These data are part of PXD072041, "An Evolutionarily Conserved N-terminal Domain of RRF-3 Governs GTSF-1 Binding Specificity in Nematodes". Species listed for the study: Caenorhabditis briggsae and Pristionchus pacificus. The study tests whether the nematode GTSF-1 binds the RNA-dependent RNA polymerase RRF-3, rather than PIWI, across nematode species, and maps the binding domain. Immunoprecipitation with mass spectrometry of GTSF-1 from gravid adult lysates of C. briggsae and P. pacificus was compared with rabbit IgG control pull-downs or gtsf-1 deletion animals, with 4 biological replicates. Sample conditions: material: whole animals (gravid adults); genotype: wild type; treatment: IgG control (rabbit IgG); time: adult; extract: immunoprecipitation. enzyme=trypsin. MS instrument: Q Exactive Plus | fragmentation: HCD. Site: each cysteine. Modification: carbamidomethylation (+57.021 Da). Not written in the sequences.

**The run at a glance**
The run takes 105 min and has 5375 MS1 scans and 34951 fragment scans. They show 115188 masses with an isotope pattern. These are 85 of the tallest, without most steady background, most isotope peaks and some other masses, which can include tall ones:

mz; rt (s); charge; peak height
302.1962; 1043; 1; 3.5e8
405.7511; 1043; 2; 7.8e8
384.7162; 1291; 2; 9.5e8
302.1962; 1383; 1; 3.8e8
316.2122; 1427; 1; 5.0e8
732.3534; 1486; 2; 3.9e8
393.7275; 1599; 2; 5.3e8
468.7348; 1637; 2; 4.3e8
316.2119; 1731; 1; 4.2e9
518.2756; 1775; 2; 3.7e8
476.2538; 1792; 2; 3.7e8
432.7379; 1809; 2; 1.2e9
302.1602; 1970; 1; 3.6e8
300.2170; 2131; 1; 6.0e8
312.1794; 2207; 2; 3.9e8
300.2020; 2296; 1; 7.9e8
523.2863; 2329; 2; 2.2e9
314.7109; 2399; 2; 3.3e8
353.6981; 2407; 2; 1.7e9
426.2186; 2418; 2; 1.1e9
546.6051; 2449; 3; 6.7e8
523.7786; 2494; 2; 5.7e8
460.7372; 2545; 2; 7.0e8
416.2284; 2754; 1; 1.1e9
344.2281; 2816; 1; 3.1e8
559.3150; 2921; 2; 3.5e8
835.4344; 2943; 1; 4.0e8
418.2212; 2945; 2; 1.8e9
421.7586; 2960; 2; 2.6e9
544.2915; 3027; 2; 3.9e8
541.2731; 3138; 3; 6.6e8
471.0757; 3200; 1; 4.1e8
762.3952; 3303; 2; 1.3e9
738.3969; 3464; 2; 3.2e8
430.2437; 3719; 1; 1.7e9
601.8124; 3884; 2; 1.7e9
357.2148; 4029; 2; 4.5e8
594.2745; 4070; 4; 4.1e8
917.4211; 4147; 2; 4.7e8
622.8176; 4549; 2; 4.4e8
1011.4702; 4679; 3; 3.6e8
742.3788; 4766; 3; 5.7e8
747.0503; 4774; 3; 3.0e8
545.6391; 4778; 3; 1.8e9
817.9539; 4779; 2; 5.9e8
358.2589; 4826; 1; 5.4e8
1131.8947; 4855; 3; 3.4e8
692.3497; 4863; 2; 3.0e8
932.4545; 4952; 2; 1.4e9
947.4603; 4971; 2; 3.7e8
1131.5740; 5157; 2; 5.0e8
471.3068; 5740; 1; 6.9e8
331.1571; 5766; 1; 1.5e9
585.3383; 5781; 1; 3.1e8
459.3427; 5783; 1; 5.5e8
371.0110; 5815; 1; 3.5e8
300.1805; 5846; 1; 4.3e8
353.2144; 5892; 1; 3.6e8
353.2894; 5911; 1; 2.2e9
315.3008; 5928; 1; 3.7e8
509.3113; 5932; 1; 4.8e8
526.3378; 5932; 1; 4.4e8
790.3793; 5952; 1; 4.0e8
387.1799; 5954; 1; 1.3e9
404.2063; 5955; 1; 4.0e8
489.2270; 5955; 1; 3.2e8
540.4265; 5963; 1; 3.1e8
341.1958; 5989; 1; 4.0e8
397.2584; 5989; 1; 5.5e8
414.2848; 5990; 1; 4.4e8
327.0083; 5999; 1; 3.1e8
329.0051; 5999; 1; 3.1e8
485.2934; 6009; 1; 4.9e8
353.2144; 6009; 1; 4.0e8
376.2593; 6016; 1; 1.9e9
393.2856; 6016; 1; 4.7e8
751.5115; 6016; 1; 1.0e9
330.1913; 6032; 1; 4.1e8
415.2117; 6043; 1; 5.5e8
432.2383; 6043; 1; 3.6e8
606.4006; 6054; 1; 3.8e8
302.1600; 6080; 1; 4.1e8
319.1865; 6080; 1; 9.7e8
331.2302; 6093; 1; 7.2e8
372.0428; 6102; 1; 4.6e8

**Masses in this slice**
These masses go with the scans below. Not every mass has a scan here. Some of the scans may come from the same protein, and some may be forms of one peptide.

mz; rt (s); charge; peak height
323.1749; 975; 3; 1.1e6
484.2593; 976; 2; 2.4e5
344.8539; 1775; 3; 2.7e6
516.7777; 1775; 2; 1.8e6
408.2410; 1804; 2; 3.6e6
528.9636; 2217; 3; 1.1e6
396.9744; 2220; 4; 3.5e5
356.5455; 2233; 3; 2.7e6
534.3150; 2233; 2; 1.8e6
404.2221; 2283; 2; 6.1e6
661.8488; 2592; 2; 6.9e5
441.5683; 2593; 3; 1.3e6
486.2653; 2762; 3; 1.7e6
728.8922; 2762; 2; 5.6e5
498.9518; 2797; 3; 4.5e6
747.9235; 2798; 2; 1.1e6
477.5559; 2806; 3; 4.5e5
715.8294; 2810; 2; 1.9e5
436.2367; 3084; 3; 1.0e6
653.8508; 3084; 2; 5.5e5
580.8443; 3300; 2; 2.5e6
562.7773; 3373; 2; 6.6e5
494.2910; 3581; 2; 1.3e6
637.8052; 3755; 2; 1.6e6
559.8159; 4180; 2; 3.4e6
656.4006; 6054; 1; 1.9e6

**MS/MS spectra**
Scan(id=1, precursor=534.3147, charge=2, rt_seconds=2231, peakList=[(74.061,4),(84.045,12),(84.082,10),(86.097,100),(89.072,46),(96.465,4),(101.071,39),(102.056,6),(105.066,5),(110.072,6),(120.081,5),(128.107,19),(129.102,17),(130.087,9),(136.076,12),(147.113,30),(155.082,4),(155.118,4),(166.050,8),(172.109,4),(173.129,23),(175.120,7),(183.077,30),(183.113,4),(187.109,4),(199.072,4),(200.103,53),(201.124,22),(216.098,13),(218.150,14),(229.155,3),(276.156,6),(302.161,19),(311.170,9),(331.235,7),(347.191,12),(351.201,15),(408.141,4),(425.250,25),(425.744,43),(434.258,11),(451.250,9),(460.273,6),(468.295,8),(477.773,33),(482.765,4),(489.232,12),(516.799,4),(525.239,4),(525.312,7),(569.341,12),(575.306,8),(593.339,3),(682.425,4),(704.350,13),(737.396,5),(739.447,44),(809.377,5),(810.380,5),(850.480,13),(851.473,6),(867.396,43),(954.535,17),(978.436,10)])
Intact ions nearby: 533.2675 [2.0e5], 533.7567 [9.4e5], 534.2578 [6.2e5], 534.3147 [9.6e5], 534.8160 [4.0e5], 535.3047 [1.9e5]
Top hit: LSQGLTHLAK (0.99)
What each peak is:
74.06	immonium T
84.05	immonium Q-17
84.08	immonium K-17
86.10	immonium L/I
101.07	immonium Q
110.07	immonium H
129.10	y1-18
130.09	y1-17
147.11	y1
173.13	a2
183.11	b2-18
201.12	b2
216.10	int. SQ
218.15	y2
311.17	b3-18
331.24	y3
425.25	y8-18^2+
425.74	b8^2+
434.26	y8^2+
468.30	y4
477.77	y9^2+
525.31	precursor-18^2+
569.34	y5
682.43	y6
737.40	b7
739.45	y7
850.48	b8
954.54	y9

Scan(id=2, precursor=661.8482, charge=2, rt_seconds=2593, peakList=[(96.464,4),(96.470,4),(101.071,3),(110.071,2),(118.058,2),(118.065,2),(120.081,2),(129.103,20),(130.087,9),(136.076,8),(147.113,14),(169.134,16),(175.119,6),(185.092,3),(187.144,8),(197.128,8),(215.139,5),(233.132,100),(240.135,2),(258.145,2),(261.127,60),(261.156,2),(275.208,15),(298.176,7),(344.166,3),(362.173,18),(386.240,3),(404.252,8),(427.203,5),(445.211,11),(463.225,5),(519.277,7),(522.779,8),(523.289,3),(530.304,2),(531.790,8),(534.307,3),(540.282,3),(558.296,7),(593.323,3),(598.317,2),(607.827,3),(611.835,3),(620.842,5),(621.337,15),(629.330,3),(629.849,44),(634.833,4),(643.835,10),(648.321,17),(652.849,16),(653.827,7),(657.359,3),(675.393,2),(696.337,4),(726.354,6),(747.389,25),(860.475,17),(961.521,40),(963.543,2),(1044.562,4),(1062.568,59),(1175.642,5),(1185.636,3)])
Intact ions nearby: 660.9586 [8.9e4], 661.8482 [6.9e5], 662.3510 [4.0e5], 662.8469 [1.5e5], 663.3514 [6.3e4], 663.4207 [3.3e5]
Top hit: M(+15.99)LTTLVEDEKK (0.99)
What each peak is:
129.10	y1-18
130.09	y1-17
147.11	y1
187.14	int. LT-28
197.13	b2-64
215.14	int. LT
233.13	a2
240.14	int. EK-18
258.15	int. EK
261.13	b2
275.21	y2
298.18	b3-64
344.17	b3-18
362.17	b3
386.24	y3-18
404.25	y3
445.21	b4-18
463.23	b4
519.28	y4
522.78	y9-18^2+
531.79	y9^2+
558.30	b5-18
629.85	precursor-64^2+
648.32	y5
652.85	precursor-18^2+
657.36	b6-18
747.39	y6
860.48	y7
961.52	y8
1044.56	y9-18
1062.57	y9
1175.64	y10

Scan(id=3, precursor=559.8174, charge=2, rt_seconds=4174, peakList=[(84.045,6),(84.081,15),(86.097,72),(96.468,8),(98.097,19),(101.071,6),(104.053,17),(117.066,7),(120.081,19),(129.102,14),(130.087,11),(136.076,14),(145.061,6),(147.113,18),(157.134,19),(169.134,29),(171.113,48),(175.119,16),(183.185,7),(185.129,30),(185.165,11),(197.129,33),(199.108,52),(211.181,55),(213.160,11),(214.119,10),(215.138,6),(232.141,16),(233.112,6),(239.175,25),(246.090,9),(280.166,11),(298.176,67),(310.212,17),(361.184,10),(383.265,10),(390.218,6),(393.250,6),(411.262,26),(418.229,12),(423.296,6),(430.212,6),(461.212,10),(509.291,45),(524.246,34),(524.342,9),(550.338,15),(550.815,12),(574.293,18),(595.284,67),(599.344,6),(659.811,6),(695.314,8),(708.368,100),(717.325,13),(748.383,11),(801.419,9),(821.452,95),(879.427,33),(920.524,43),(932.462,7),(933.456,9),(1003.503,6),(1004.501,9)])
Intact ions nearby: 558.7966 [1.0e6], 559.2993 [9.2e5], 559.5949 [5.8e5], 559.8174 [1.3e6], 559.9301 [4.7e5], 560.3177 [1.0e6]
Top hit: TPVLLAYGER (0.99)
What each peak is:
84.05	immonium E-18
86.10	immonium L/I
136.08	immonium Y
157.13	int. LA-28
169.13	int. PV-28
171.11	a2
175.12	y1
185.13	int. LA
185.17	int. VL-28
197.13	int. PV
199.11	b2
213.16	int. VL
280.17	b3-18
298.18	b3
310.21	int. PVL
361.18	y3
383.27	a4
393.25	b4-18
411.26	b4
423.30	int. PVLL
509.29	y9^2+
524.25	y4
524.34	b5
595.28	y5
708.37	y6
821.45	y7
920.52	y8

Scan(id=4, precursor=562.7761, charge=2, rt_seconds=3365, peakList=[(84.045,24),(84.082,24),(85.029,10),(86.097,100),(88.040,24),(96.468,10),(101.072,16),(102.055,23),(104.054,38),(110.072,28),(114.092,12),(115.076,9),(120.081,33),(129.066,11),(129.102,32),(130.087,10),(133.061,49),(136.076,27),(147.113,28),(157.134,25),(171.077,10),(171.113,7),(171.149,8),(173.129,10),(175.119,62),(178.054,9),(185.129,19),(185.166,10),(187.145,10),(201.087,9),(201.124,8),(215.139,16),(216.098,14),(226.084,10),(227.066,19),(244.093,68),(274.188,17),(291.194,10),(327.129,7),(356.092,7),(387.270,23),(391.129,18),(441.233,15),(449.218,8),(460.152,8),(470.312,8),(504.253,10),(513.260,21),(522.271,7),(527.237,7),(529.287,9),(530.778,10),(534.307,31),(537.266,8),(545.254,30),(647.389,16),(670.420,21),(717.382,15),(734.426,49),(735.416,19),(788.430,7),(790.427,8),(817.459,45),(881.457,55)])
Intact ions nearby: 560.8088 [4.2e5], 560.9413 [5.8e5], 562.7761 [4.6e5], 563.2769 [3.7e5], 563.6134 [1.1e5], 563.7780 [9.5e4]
Top hit: DQM(+15.99)SLM(+15.99)LVR (0.99)
What each peak is:
84.05	immonium Q-17
86.10	immonium L/I
88.04	a1
101.07	immonium Q
104.05	immonium M
173.13	int. SL-28
175.12	y1
201.12	int. SL
216.10	a2
226.08	b2-18
227.07	b2-17
244.09	b2
274.19	y2
327.13	b3-64
387.27	y3
391.13	b3
441.23	y7^2+
460.15	b4-18
470.31	y4-64
530.78	precursor-64^2+
534.31	y4
647.39	y5
670.42	y6-64
734.43	y6
817.46	y7-64
881.46	y7

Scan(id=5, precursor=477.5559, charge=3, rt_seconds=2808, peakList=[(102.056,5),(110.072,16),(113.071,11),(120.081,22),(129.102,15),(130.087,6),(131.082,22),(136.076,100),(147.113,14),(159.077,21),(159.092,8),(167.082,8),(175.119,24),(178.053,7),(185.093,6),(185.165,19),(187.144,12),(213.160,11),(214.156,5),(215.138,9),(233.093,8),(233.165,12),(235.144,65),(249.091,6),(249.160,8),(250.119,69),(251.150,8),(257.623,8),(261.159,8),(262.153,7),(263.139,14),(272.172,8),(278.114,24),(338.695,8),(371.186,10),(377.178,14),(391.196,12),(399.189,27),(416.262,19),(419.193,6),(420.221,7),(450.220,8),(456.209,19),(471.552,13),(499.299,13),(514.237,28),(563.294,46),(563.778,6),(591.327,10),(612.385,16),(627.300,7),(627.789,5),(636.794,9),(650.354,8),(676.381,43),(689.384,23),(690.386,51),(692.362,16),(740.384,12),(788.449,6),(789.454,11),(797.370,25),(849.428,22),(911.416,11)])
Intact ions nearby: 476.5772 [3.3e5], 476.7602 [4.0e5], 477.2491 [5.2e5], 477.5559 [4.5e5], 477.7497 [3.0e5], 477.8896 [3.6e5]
Top hit: GTM(+15.99)TLNPWHSDR (0.99)
What each peak is:
110.07	immonium H
131.08	a2
159.08	b2
159.09	immonium W
175.12	y1
257.62	y4^2+
278.11	a3
377.18	y3
399.19	y6^2+
456.21	y7^2+
471.55	precursor-18^3+
514.24	y4
627.79	y10-18^2+
636.79	y10^2+
797.37	y6
911.42	y7

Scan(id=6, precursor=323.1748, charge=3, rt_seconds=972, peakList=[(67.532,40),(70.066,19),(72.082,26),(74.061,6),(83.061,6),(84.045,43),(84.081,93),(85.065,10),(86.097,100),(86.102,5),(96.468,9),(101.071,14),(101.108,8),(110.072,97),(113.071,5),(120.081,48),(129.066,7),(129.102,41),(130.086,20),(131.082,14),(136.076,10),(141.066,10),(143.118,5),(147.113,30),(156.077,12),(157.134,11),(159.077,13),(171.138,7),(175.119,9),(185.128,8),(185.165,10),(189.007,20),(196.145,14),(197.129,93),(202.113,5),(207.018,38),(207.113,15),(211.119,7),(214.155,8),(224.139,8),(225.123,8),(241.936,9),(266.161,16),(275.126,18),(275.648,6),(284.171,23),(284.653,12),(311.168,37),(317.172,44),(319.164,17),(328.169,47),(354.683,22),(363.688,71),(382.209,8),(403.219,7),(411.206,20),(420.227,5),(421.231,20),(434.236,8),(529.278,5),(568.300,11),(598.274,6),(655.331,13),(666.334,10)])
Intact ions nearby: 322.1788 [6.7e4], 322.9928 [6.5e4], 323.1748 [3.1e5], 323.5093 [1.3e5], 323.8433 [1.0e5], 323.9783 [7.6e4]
Top hit: QLASFHHK (0.99)
What each peak is:
74.06	y1^2+
84.05	immonium Q-17
84.08	immonium K-17
86.10	immonium L/I
101.07	a1
101.11	immonium K
110.07	immonium H
120.08	immonium F
129.10	y1-18
130.09	y1-17
131.08	int. AS-28
141.07	int. AS-18
147.11	y1
157.13	int. LA-28
159.08	int. AS
185.13	int. LA
211.12	y3^2+
214.16	a2
224.14	b2-18
225.12	b2-17
266.16	y2-18
275.13	int. HH
284.17	y2
284.65	y4^2+
317.17	precursor-18^3+
319.16	y5-18^2+
328.17	y5^2+
354.68	y6-18^2+
363.69	y6^2+
382.21	b4-18
403.22	y3-18
411.21	b7^2+
420.23	y7^2+
421.23	y3
529.28	b5-18
568.30	y4
655.33	y5
666.33	b6-18

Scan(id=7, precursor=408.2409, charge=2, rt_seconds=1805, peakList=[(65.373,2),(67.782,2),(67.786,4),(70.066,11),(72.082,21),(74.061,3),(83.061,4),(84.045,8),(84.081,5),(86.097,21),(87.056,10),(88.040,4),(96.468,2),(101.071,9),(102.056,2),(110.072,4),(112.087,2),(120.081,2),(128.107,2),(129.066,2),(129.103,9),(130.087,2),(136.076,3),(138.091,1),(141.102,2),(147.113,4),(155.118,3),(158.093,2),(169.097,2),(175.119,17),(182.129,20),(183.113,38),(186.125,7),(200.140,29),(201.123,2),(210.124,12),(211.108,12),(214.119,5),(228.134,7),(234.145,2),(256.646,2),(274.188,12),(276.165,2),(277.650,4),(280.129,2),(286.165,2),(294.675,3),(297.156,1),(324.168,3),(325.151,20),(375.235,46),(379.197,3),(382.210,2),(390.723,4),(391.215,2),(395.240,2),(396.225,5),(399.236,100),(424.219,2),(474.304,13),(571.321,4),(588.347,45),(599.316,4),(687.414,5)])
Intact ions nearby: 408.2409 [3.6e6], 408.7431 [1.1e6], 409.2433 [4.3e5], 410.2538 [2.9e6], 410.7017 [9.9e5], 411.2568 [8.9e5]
Top hit: QVNVTVR (0.99)
What each peak is:
72.08	immonium V
74.06	immonium T
84.05	immonium Q-17
87.06	immonium N
101.07	a1
112.09	immonium R-17
158.09	y1-17
175.12	y1
183.11	int. VT-18
186.13	int. VN-28
200.14	a2
201.12	int. VT
210.12	b2-18
211.11	b2-17
214.12	int. VN
228.13	b2
274.19	y2
286.17	y5-17^2+
294.68	y5^2+
324.17	b3-18
325.15	b3-17
375.24	y3
399.24	precursor-18^2+
424.22	b4-17
474.30	y4
571.32	y5-17
588.35	y5
687.41	y6

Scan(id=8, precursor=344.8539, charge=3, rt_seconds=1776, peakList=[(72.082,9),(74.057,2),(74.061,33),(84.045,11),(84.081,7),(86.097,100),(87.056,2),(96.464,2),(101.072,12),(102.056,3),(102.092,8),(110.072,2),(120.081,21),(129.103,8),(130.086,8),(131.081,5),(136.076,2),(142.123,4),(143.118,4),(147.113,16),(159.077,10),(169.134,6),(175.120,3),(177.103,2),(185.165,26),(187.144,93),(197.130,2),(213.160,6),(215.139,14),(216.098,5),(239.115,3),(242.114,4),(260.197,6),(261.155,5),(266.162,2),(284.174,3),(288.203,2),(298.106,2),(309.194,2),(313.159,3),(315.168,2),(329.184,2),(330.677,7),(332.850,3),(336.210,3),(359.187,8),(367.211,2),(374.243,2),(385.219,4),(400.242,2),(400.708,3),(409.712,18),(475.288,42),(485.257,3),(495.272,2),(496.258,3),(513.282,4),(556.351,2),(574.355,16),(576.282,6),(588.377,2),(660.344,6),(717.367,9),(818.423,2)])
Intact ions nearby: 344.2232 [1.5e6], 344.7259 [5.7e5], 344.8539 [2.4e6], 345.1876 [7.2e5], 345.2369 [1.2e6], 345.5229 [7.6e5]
Top hit: TITGFQTHK (0.99)
What each peak is:
74.06	y1^2+
84.05	immonium Q-17
84.08	immonium K-17
86.10	immonium L/I
101.07	immonium Q
110.07	immonium H
120.08	immonium F
129.10	y1-18
130.09	y1-17
131.08	int. TG-28
147.11	y1
159.08	int. TG
187.14	a2
197.13	b2-18
215.14	b2
239.12	int. TH
266.16	y2-18
284.17	y2
330.68	y5^2+
359.19	y6^2+
367.21	y3-18
385.22	y3
400.71	y7-18^2+
409.71	y7^2+
495.27	y4-18
496.26	y4-17
513.28	y4
660.34	y5
717.37	y6
818.42	y7

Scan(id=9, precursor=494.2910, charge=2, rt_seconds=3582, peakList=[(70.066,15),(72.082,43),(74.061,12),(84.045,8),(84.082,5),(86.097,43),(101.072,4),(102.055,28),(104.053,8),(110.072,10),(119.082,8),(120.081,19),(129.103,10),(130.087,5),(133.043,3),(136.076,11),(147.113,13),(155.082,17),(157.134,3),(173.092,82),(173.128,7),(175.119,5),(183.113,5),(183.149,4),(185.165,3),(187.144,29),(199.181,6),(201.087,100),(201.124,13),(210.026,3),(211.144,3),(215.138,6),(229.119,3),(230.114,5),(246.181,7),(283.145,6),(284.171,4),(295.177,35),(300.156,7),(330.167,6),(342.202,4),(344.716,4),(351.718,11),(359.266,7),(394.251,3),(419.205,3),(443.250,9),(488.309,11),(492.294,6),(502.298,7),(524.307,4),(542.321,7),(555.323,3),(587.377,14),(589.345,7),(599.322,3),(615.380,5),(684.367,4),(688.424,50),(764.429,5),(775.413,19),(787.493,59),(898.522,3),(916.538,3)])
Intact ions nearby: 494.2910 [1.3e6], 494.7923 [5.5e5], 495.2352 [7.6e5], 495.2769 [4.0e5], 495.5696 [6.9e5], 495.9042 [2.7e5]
Top hit: AEVTVELVK (0.99)
What each peak is:
72.08	immonium V
74.06	immonium T
84.05	immonium E-18
84.08	immonium K-17
86.10	immonium L/I
102.06	immonium E
129.10	y1-18
130.09	y1-17
147.11	y1
173.09	a2
173.13	int. VT-28
183.11	int. VT-18
201.09	b2
201.12	int. VT
229.12	int. EV
246.18	y2
300.16	b3
330.17	int. EVT
342.20	int. VEL
344.72	y6^2+
359.27	y3
394.25	y7^2+
443.25	int. TVEL
488.31	y4
587.38	y5
688.42	y6
787.49	y7
898.52	y8-18
916.54	y8

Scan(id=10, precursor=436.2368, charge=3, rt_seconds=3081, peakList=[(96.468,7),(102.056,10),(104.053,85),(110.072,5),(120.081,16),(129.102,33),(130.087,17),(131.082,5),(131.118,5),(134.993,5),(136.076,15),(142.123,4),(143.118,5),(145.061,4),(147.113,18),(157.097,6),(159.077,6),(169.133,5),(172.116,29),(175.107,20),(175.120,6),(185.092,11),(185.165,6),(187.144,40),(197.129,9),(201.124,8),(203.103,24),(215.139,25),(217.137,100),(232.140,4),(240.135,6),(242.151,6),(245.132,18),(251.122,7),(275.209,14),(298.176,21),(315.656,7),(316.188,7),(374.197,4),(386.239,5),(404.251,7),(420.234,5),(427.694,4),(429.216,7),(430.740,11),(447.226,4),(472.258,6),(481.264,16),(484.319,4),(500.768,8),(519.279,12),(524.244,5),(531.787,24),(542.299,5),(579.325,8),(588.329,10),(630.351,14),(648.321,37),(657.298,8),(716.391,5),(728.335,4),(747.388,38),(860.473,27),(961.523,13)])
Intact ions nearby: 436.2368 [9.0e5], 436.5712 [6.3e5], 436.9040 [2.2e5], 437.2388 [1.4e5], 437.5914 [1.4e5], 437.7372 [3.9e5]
Compared with scan 2, this peptide measures about 15.99 Da lighter. Recurring here: scan 2's y2, y3, y4, y5, y6, y7, y8 and y9^2+. Shifted by that mass: scan 2's b2 to 245.13, b4 to 447.23.
Top hit: MLTTLVEDEKK (0.99)
What each peak is:
102.06	immonium E
104.05	immonium M
129.10	y1-18
130.09	y1-17
147.11	y1
175.11	int. TT-28
185.09	int. TT-18
187.14	int. LT-28
197.13	int. LT-18
203.10	int. TT
215.14	int. LT
217.14	a2
245.13	b2
275.21	y2
298.18	int. LTT-18
315.66	y5-18^2+
316.19	int. LTT
374.20	y6^2+
386.24	y3-18
404.25	y3
429.22	b4-18
430.74	y7^2+
447.23	b4
472.26	y8-18^2+
481.26	y8^2+
519.28	y4
531.79	y9^2+
542.30	b5-18
579.33	y10-18^2+
588.33	y10^2+
648.32	y5
747.39	y6
860.47	y7
961.52	y8

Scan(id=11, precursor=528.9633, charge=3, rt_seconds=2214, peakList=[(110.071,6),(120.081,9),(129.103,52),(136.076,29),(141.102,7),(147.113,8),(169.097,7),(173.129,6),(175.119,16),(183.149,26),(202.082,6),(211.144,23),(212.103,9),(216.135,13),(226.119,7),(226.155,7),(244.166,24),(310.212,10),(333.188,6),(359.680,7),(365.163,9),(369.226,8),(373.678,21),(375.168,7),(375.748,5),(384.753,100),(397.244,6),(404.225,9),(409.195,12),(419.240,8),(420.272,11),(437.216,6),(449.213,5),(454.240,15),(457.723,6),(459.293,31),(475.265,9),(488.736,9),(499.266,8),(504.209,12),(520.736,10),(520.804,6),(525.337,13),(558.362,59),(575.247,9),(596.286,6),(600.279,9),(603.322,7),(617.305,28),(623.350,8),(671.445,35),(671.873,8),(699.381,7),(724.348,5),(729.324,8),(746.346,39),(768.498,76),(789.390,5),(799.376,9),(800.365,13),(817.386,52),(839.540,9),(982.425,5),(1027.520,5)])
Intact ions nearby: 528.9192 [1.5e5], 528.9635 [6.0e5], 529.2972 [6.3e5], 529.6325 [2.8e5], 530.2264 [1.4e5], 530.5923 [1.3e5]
Top hit: KNPNYEAPLVSKPK (0.99)
What each peak is:
129.10	y1-18
136.08	immonium Y
141.10	int. AP-28
147.11	y1
169.10	int. AP
183.15	int. PL-28
211.14	int. PL
212.10	int. NP
216.14	int. SK
226.12	b2-17
226.16	y2-18
244.17	y2
310.21	int. PLV
365.16	b6-17^2+
373.68	b6^2+
375.17	int. PNY
375.75	y7-18^2+
384.75	y7^2+
397.24	int. PLVS
409.20	b7^2+
420.27	y8^2+
437.22	b4-17
449.21	b8-17^2+
454.24	b4
457.72	b8^2+
459.29	y4
504.21	int. PNYE
525.34	int. PLVSK
558.36	y5
575.25	int. PNYEA
600.28	b5-17
617.31	b5
623.35	y11^2+
671.45	y6
671.87	y12^2+
729.32	b6-17
746.35	b6
768.50	y7
789.39	a7
799.38	b7-18
800.37	b7-17
817.39	b7
839.54	y8
1027.52	b9

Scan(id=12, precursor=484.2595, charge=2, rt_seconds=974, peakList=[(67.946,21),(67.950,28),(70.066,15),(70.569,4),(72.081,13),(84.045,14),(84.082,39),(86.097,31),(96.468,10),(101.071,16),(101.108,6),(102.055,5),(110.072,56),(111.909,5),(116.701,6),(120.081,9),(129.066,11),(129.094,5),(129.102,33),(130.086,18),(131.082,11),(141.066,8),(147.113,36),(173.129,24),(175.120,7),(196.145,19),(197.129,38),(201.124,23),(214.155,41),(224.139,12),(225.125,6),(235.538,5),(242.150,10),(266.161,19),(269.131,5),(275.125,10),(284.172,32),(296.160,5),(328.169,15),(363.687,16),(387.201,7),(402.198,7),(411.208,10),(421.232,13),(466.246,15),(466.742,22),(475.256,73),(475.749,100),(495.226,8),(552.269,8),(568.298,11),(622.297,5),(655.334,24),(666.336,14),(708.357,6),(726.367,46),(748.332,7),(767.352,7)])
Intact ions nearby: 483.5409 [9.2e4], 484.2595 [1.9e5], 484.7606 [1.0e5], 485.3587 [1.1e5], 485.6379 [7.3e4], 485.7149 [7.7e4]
Same neutral mass as scan 6, in a different charge state and at about the same time. Shared peaks include that scan's b7^2+, y1, y2, y3, y4, y5, y5^2+ and y6^2+.
Top hit: QLASFHHK (0.99)
What each peak is:
84.05	immonium Q-17
84.08	immonium K-17
86.10	immonium L/I
101.07	a1
101.11	immonium K
110.07	immonium H
120.08	immonium F
129.10	y1-18
130.09	y1-17
147.11	y1
214.16	a2
224.14	b2-18
225.13	b2-17
242.15	b2
266.16	y2-18
275.13	int. HH
284.17	y2
296.16	b3-17
328.17	y5^2+
363.69	y6^2+
402.20	b7-18^2+
411.21	b7^2+
421.23	y3
475.26	precursor-18^2+
475.75	precursor-17^2+
568.30	y4
655.33	y5
666.34	b6-18
708.36	y6-18
726.37	y6

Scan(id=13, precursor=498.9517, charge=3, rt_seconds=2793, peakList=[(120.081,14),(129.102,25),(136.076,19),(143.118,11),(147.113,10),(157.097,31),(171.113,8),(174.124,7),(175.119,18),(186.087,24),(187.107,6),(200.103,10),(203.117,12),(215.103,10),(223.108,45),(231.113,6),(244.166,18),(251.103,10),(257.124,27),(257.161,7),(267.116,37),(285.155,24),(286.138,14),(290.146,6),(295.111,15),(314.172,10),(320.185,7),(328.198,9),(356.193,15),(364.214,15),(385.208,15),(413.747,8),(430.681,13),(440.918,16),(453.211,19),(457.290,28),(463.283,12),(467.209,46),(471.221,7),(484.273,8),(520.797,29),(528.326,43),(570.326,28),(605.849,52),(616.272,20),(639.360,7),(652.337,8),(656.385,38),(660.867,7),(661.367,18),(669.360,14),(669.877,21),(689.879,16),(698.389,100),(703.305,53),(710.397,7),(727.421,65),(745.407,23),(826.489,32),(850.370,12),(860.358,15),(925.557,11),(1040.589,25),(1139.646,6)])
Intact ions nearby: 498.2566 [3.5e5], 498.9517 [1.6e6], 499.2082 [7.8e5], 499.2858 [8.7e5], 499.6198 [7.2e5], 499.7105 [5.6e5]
Top hit: VGQAVDVVAQAGRPK (0.99)
What each peak is:
129.10	a2
143.12	int. AV-28
147.11	y1
157.10	b2
171.11	int. AV
186.09	int. GQ
187.11	int. VD-28
200.10	int. QA
215.10	int. VD
244.17	y2
257.12	int. GQA
257.16	a3
285.16	b3
286.14	int. AVD
314.17	int. VDV
320.19	y6-17^2+
328.20	a4
356.19	b4
364.21	y7^2+
385.21	int. AVDV
413.75	y8^2+
457.29	y4
463.28	y9^2+
520.80	y10^2+
528.33	y5
570.33	y11^2+
605.85	y12^2+
639.36	y6-17
656.39	y6
660.87	y13-18^2+
661.37	y13-17^2+
669.36	b7
669.88	y13^2+
689.88	y14-17^2+
698.39	y14^2+
710.40	y7-17
727.42	y7
826.49	y8
925.56	y9
1040.59	y10
1139.65	y11
Another precursor seems to contribute: M(+15.99)FSYYDR/2 at m/z 499.21, with y1 175.12, y2 290.15, b2 295.11, y3 453.21, y4 616.27, y5 703.31, y6 850.37

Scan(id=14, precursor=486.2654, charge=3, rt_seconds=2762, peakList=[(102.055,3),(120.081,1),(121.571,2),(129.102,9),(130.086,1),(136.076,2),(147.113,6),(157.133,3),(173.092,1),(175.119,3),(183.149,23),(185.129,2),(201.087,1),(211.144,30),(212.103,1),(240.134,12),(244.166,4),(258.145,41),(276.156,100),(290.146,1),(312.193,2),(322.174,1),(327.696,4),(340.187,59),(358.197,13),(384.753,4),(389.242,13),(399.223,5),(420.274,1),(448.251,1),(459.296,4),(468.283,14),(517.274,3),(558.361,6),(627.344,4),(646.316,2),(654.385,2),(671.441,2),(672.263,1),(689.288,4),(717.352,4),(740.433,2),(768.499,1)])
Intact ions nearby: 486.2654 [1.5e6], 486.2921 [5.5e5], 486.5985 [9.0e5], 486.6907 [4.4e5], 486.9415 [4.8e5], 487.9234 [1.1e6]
Relative to scan 11, this peptide measures about 128.09 Da lighter. The peaks in common include that scan's y1, y2, y4, y5, y6, y7, y7^2+ and y8^2+. Shifted by that mass: that scan's b7 to 689.29 (b6 here).
Top hit: NPNYEAPLVSKPK (0.90)
What each peak is:
102.06	immonium E
129.10	y1-18
130.09	y1-17
136.08	immonium Y
147.11	y1
212.10	b2
244.17	y2
384.75	y7^2+
420.27	y8^2+
448.25	y12^3+
459.30	y4
558.36	y5
671.44	y6
672.26	b6-17
689.29	b6
768.50	y7

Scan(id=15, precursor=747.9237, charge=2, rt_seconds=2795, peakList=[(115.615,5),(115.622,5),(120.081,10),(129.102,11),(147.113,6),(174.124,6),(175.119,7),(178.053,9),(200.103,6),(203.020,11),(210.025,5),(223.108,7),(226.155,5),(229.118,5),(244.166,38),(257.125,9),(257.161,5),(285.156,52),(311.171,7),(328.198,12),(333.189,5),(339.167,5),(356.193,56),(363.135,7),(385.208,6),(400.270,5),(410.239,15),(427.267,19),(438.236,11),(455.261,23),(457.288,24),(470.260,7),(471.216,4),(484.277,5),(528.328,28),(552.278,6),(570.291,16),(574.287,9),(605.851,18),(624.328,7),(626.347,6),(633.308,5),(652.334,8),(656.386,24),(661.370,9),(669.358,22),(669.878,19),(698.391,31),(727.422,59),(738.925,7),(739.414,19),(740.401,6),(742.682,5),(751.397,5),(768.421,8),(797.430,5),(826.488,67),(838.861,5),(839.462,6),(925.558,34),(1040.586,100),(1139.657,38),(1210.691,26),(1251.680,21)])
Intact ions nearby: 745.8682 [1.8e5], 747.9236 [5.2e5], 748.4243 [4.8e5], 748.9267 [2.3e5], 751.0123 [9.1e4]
The same neutral mass as scan 13, at another charge and at about the same time. Recurring here: that scan's y7, y8, y9, y10, y11, y12^2+, y13^2+ and y14^2+.
Top hit: VGQAVDVVAQAGRPK (0.99)
What each peak is:
129.10	a2
147.11	y1
200.10	int. QA
226.16	y2-18
244.17	y2
257.13	int. GQA
257.16	a3
285.16	b3
328.20	a4
339.17	b4-17
356.19	b4
385.21	int. AVDV
400.27	y3
427.27	a5
438.24	b5-17
455.26	b5
457.29	y4
528.33	y5
552.28	b6-18
570.29	b6
605.85	y12^2+
626.35	b13^2+
652.33	b7-17
656.39	y6
661.37	y13-17^2+
669.36	b7
669.88	y13^2+
698.39	y14^2+
727.42	y7
738.93	precursor-18^2+
739.41	precursor-17^2+
751.40	b8-17
768.42	b8
826.49	y8
839.46	b9
925.56	y9
1040.59	y10
1139.66	y11
1210.69	y12
1251.68	b13

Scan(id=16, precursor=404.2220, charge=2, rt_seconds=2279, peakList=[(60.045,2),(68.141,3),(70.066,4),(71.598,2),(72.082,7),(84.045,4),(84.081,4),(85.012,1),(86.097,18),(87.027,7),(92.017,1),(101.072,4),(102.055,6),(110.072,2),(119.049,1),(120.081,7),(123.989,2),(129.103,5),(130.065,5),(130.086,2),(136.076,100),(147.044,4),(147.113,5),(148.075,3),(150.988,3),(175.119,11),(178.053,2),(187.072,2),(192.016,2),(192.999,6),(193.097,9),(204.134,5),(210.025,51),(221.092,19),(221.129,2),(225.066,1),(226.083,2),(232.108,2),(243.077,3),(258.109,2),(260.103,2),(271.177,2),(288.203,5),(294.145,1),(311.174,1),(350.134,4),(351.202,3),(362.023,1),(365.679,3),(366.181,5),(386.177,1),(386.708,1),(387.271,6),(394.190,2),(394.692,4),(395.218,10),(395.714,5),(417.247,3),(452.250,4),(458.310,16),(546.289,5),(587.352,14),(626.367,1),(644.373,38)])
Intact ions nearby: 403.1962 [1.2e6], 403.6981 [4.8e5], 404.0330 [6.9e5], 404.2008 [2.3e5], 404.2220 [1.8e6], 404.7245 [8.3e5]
Top hit: YGEAVIR (0.99)
What each peak is:
72.08	immonium V
84.05	immonium E-18
86.10	immonium L/I
102.06	immonium E
136.08	immonium Y
175.12	y1
187.07	int. GE
193.10	a2
221.09	b2
258.11	int. GEA
271.18	y2-17
288.20	y2
350.13	b3
387.27	y3
395.22	precursor-18^2+
458.31	y4
587.35	y5
626.37	y6-18
644.37	y6

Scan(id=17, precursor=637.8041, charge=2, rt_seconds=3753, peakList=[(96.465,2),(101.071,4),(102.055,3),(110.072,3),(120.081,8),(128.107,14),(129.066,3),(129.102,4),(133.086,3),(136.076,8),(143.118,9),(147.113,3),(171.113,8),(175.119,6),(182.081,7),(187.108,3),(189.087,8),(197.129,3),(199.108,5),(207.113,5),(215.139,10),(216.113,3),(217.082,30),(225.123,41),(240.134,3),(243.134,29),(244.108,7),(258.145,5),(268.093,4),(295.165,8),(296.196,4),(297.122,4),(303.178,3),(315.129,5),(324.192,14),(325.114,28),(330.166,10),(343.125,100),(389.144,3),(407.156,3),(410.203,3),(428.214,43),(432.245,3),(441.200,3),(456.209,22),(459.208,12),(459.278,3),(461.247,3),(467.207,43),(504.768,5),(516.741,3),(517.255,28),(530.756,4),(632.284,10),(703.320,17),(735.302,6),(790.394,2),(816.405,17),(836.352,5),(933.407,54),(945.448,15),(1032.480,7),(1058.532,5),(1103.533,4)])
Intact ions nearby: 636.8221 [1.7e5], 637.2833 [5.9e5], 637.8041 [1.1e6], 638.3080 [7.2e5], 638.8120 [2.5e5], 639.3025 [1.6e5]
Top hit: SEIELADPNMR (0.99)
What each peak is:
102.06	immonium E
175.12	y1
189.09	a2
217.08	b2
330.17	b3
441.20	b4-18
459.21	b4
517.26	y4
632.28	y5
703.32	y6
816.41	y7
945.45	y8
1058.53	y9

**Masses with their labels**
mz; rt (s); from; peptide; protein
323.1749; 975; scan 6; QLASFHHK; 26S proteasome non-ATPase regulatory subunit 2 (A0A2A6CAQ7)
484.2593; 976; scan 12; QLASFHHK; 26S proteasome non-ATPase regulatory subunit 2 (A0A2A6CAQ7)
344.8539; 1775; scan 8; TITGFQTHK; 26S proteasome non-ATPase regulatory subunit 2 (A0A2A6CAQ7)
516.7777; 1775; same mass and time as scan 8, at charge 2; TITGFQTHK; 26S proteasome non-ATPase regulatory subunit 2 (A0A2A6CAQ7)
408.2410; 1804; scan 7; QVNVTVR; 26S proteasome non-ATPase regulatory subunit 2 (A0A2A6CAQ7)
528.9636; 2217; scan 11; KNPNYEAPLVSKPK; 26S proteasome non-ATPase regulatory subunit 2 (A0A2A6CAQ7)
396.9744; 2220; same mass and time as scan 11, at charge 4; KNPNYEAPLVSKPK; 26S proteasome non-ATPase regulatory subunit 2 (A0A2A6CAQ7)
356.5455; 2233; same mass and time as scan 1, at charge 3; LSQGLTHLAK; 26S proteasome non-ATPase regulatory subunit 2 (A0A2A6CAQ7)
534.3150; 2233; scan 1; LSQGLTHLAK; 26S proteasome non-ATPase regulatory subunit 2 (A0A2A6CAQ7)
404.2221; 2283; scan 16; YGEAVIR; 26S proteasome non-ATPase regulatory subunit 2 (A0A2A6CAQ7)
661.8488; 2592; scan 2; M(+15.99)LTTLVEDEKK; 26S proteasome non-ATPase regulatory subunit 2 (A0A2A6CAQ7)
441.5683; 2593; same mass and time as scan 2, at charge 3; M(+15.99)LTTLVEDEKK; 26S proteasome non-ATPase regulatory subunit 2 (A0A2A6CAQ7)
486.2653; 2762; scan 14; NPNYEAPLVSKPK; 26S proteasome non-ATPase regulatory subunit 2 (A0A2A6CAQ7)
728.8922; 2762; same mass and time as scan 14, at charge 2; NPNYEAPLVSKPK; 26S proteasome non-ATPase regulatory subunit 2 (A0A2A6CAQ7)
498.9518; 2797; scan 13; VGQAVDVVAQAGRPK; 26S proteasome non-ATPase regulatory subunit 2 (A0A2A6CAQ7)
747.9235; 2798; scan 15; VGQAVDVVAQAGRPK; 26S proteasome non-ATPase regulatory subunit 2 (A0A2A6CAQ7)
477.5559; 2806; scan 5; GTM(+15.99)TLNPWHSDR; 26S proteasome non-ATPase regulatory subunit 2 (A0A2A6CAQ7)
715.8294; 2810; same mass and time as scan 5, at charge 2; GTM(+15.99)TLNPWHSDR; 26S proteasome non-ATPase regulatory subunit 2 (A0A2A6CAQ7)
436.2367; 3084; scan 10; MLTTLVEDEKK; 26S proteasome non-ATPase regulatory subunit 2 (A0A2A6CAQ7)
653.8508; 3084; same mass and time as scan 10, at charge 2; MLTTLVEDEKK; 26S proteasome non-ATPase regulatory subunit 2 (A0A2A6CAQ7)
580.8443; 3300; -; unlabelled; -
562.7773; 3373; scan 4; DQM(+15.99)SLM(+15.99)LVR; 26S proteasome non-ATPase regulatory subunit 2 (A0A2A6CAQ7)
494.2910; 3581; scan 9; AEVTVELVK; 26S proteasome non-ATPase regulatory subunit 2 (A0A2A6CAQ7)
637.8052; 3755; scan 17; SEIELADPNMR; 26S proteasome non-ATPase regulatory subunit 2 (A0A2A6CAQ7)
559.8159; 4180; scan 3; TPVLLAYGER; 26S proteasome non-ATPase regulatory subunit 2 (A0A2A6CAQ7)
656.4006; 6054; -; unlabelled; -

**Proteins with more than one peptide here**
- Scans 1, 2, 3, 4, 5, 6, 7, 8, 9, 10, 11, 12, 13, 14, 15, 16 and 17: 14 peptides of 26S proteasome non-ATPase regulatory subunit 2 (WBGene00098470, A0A2A6CAQ7, Pristionchus pacificus). These scans cover residues 544-554, 571-579, 718-724, 784-822, 867-877, 881-921 and 944-957 of its 958 residues.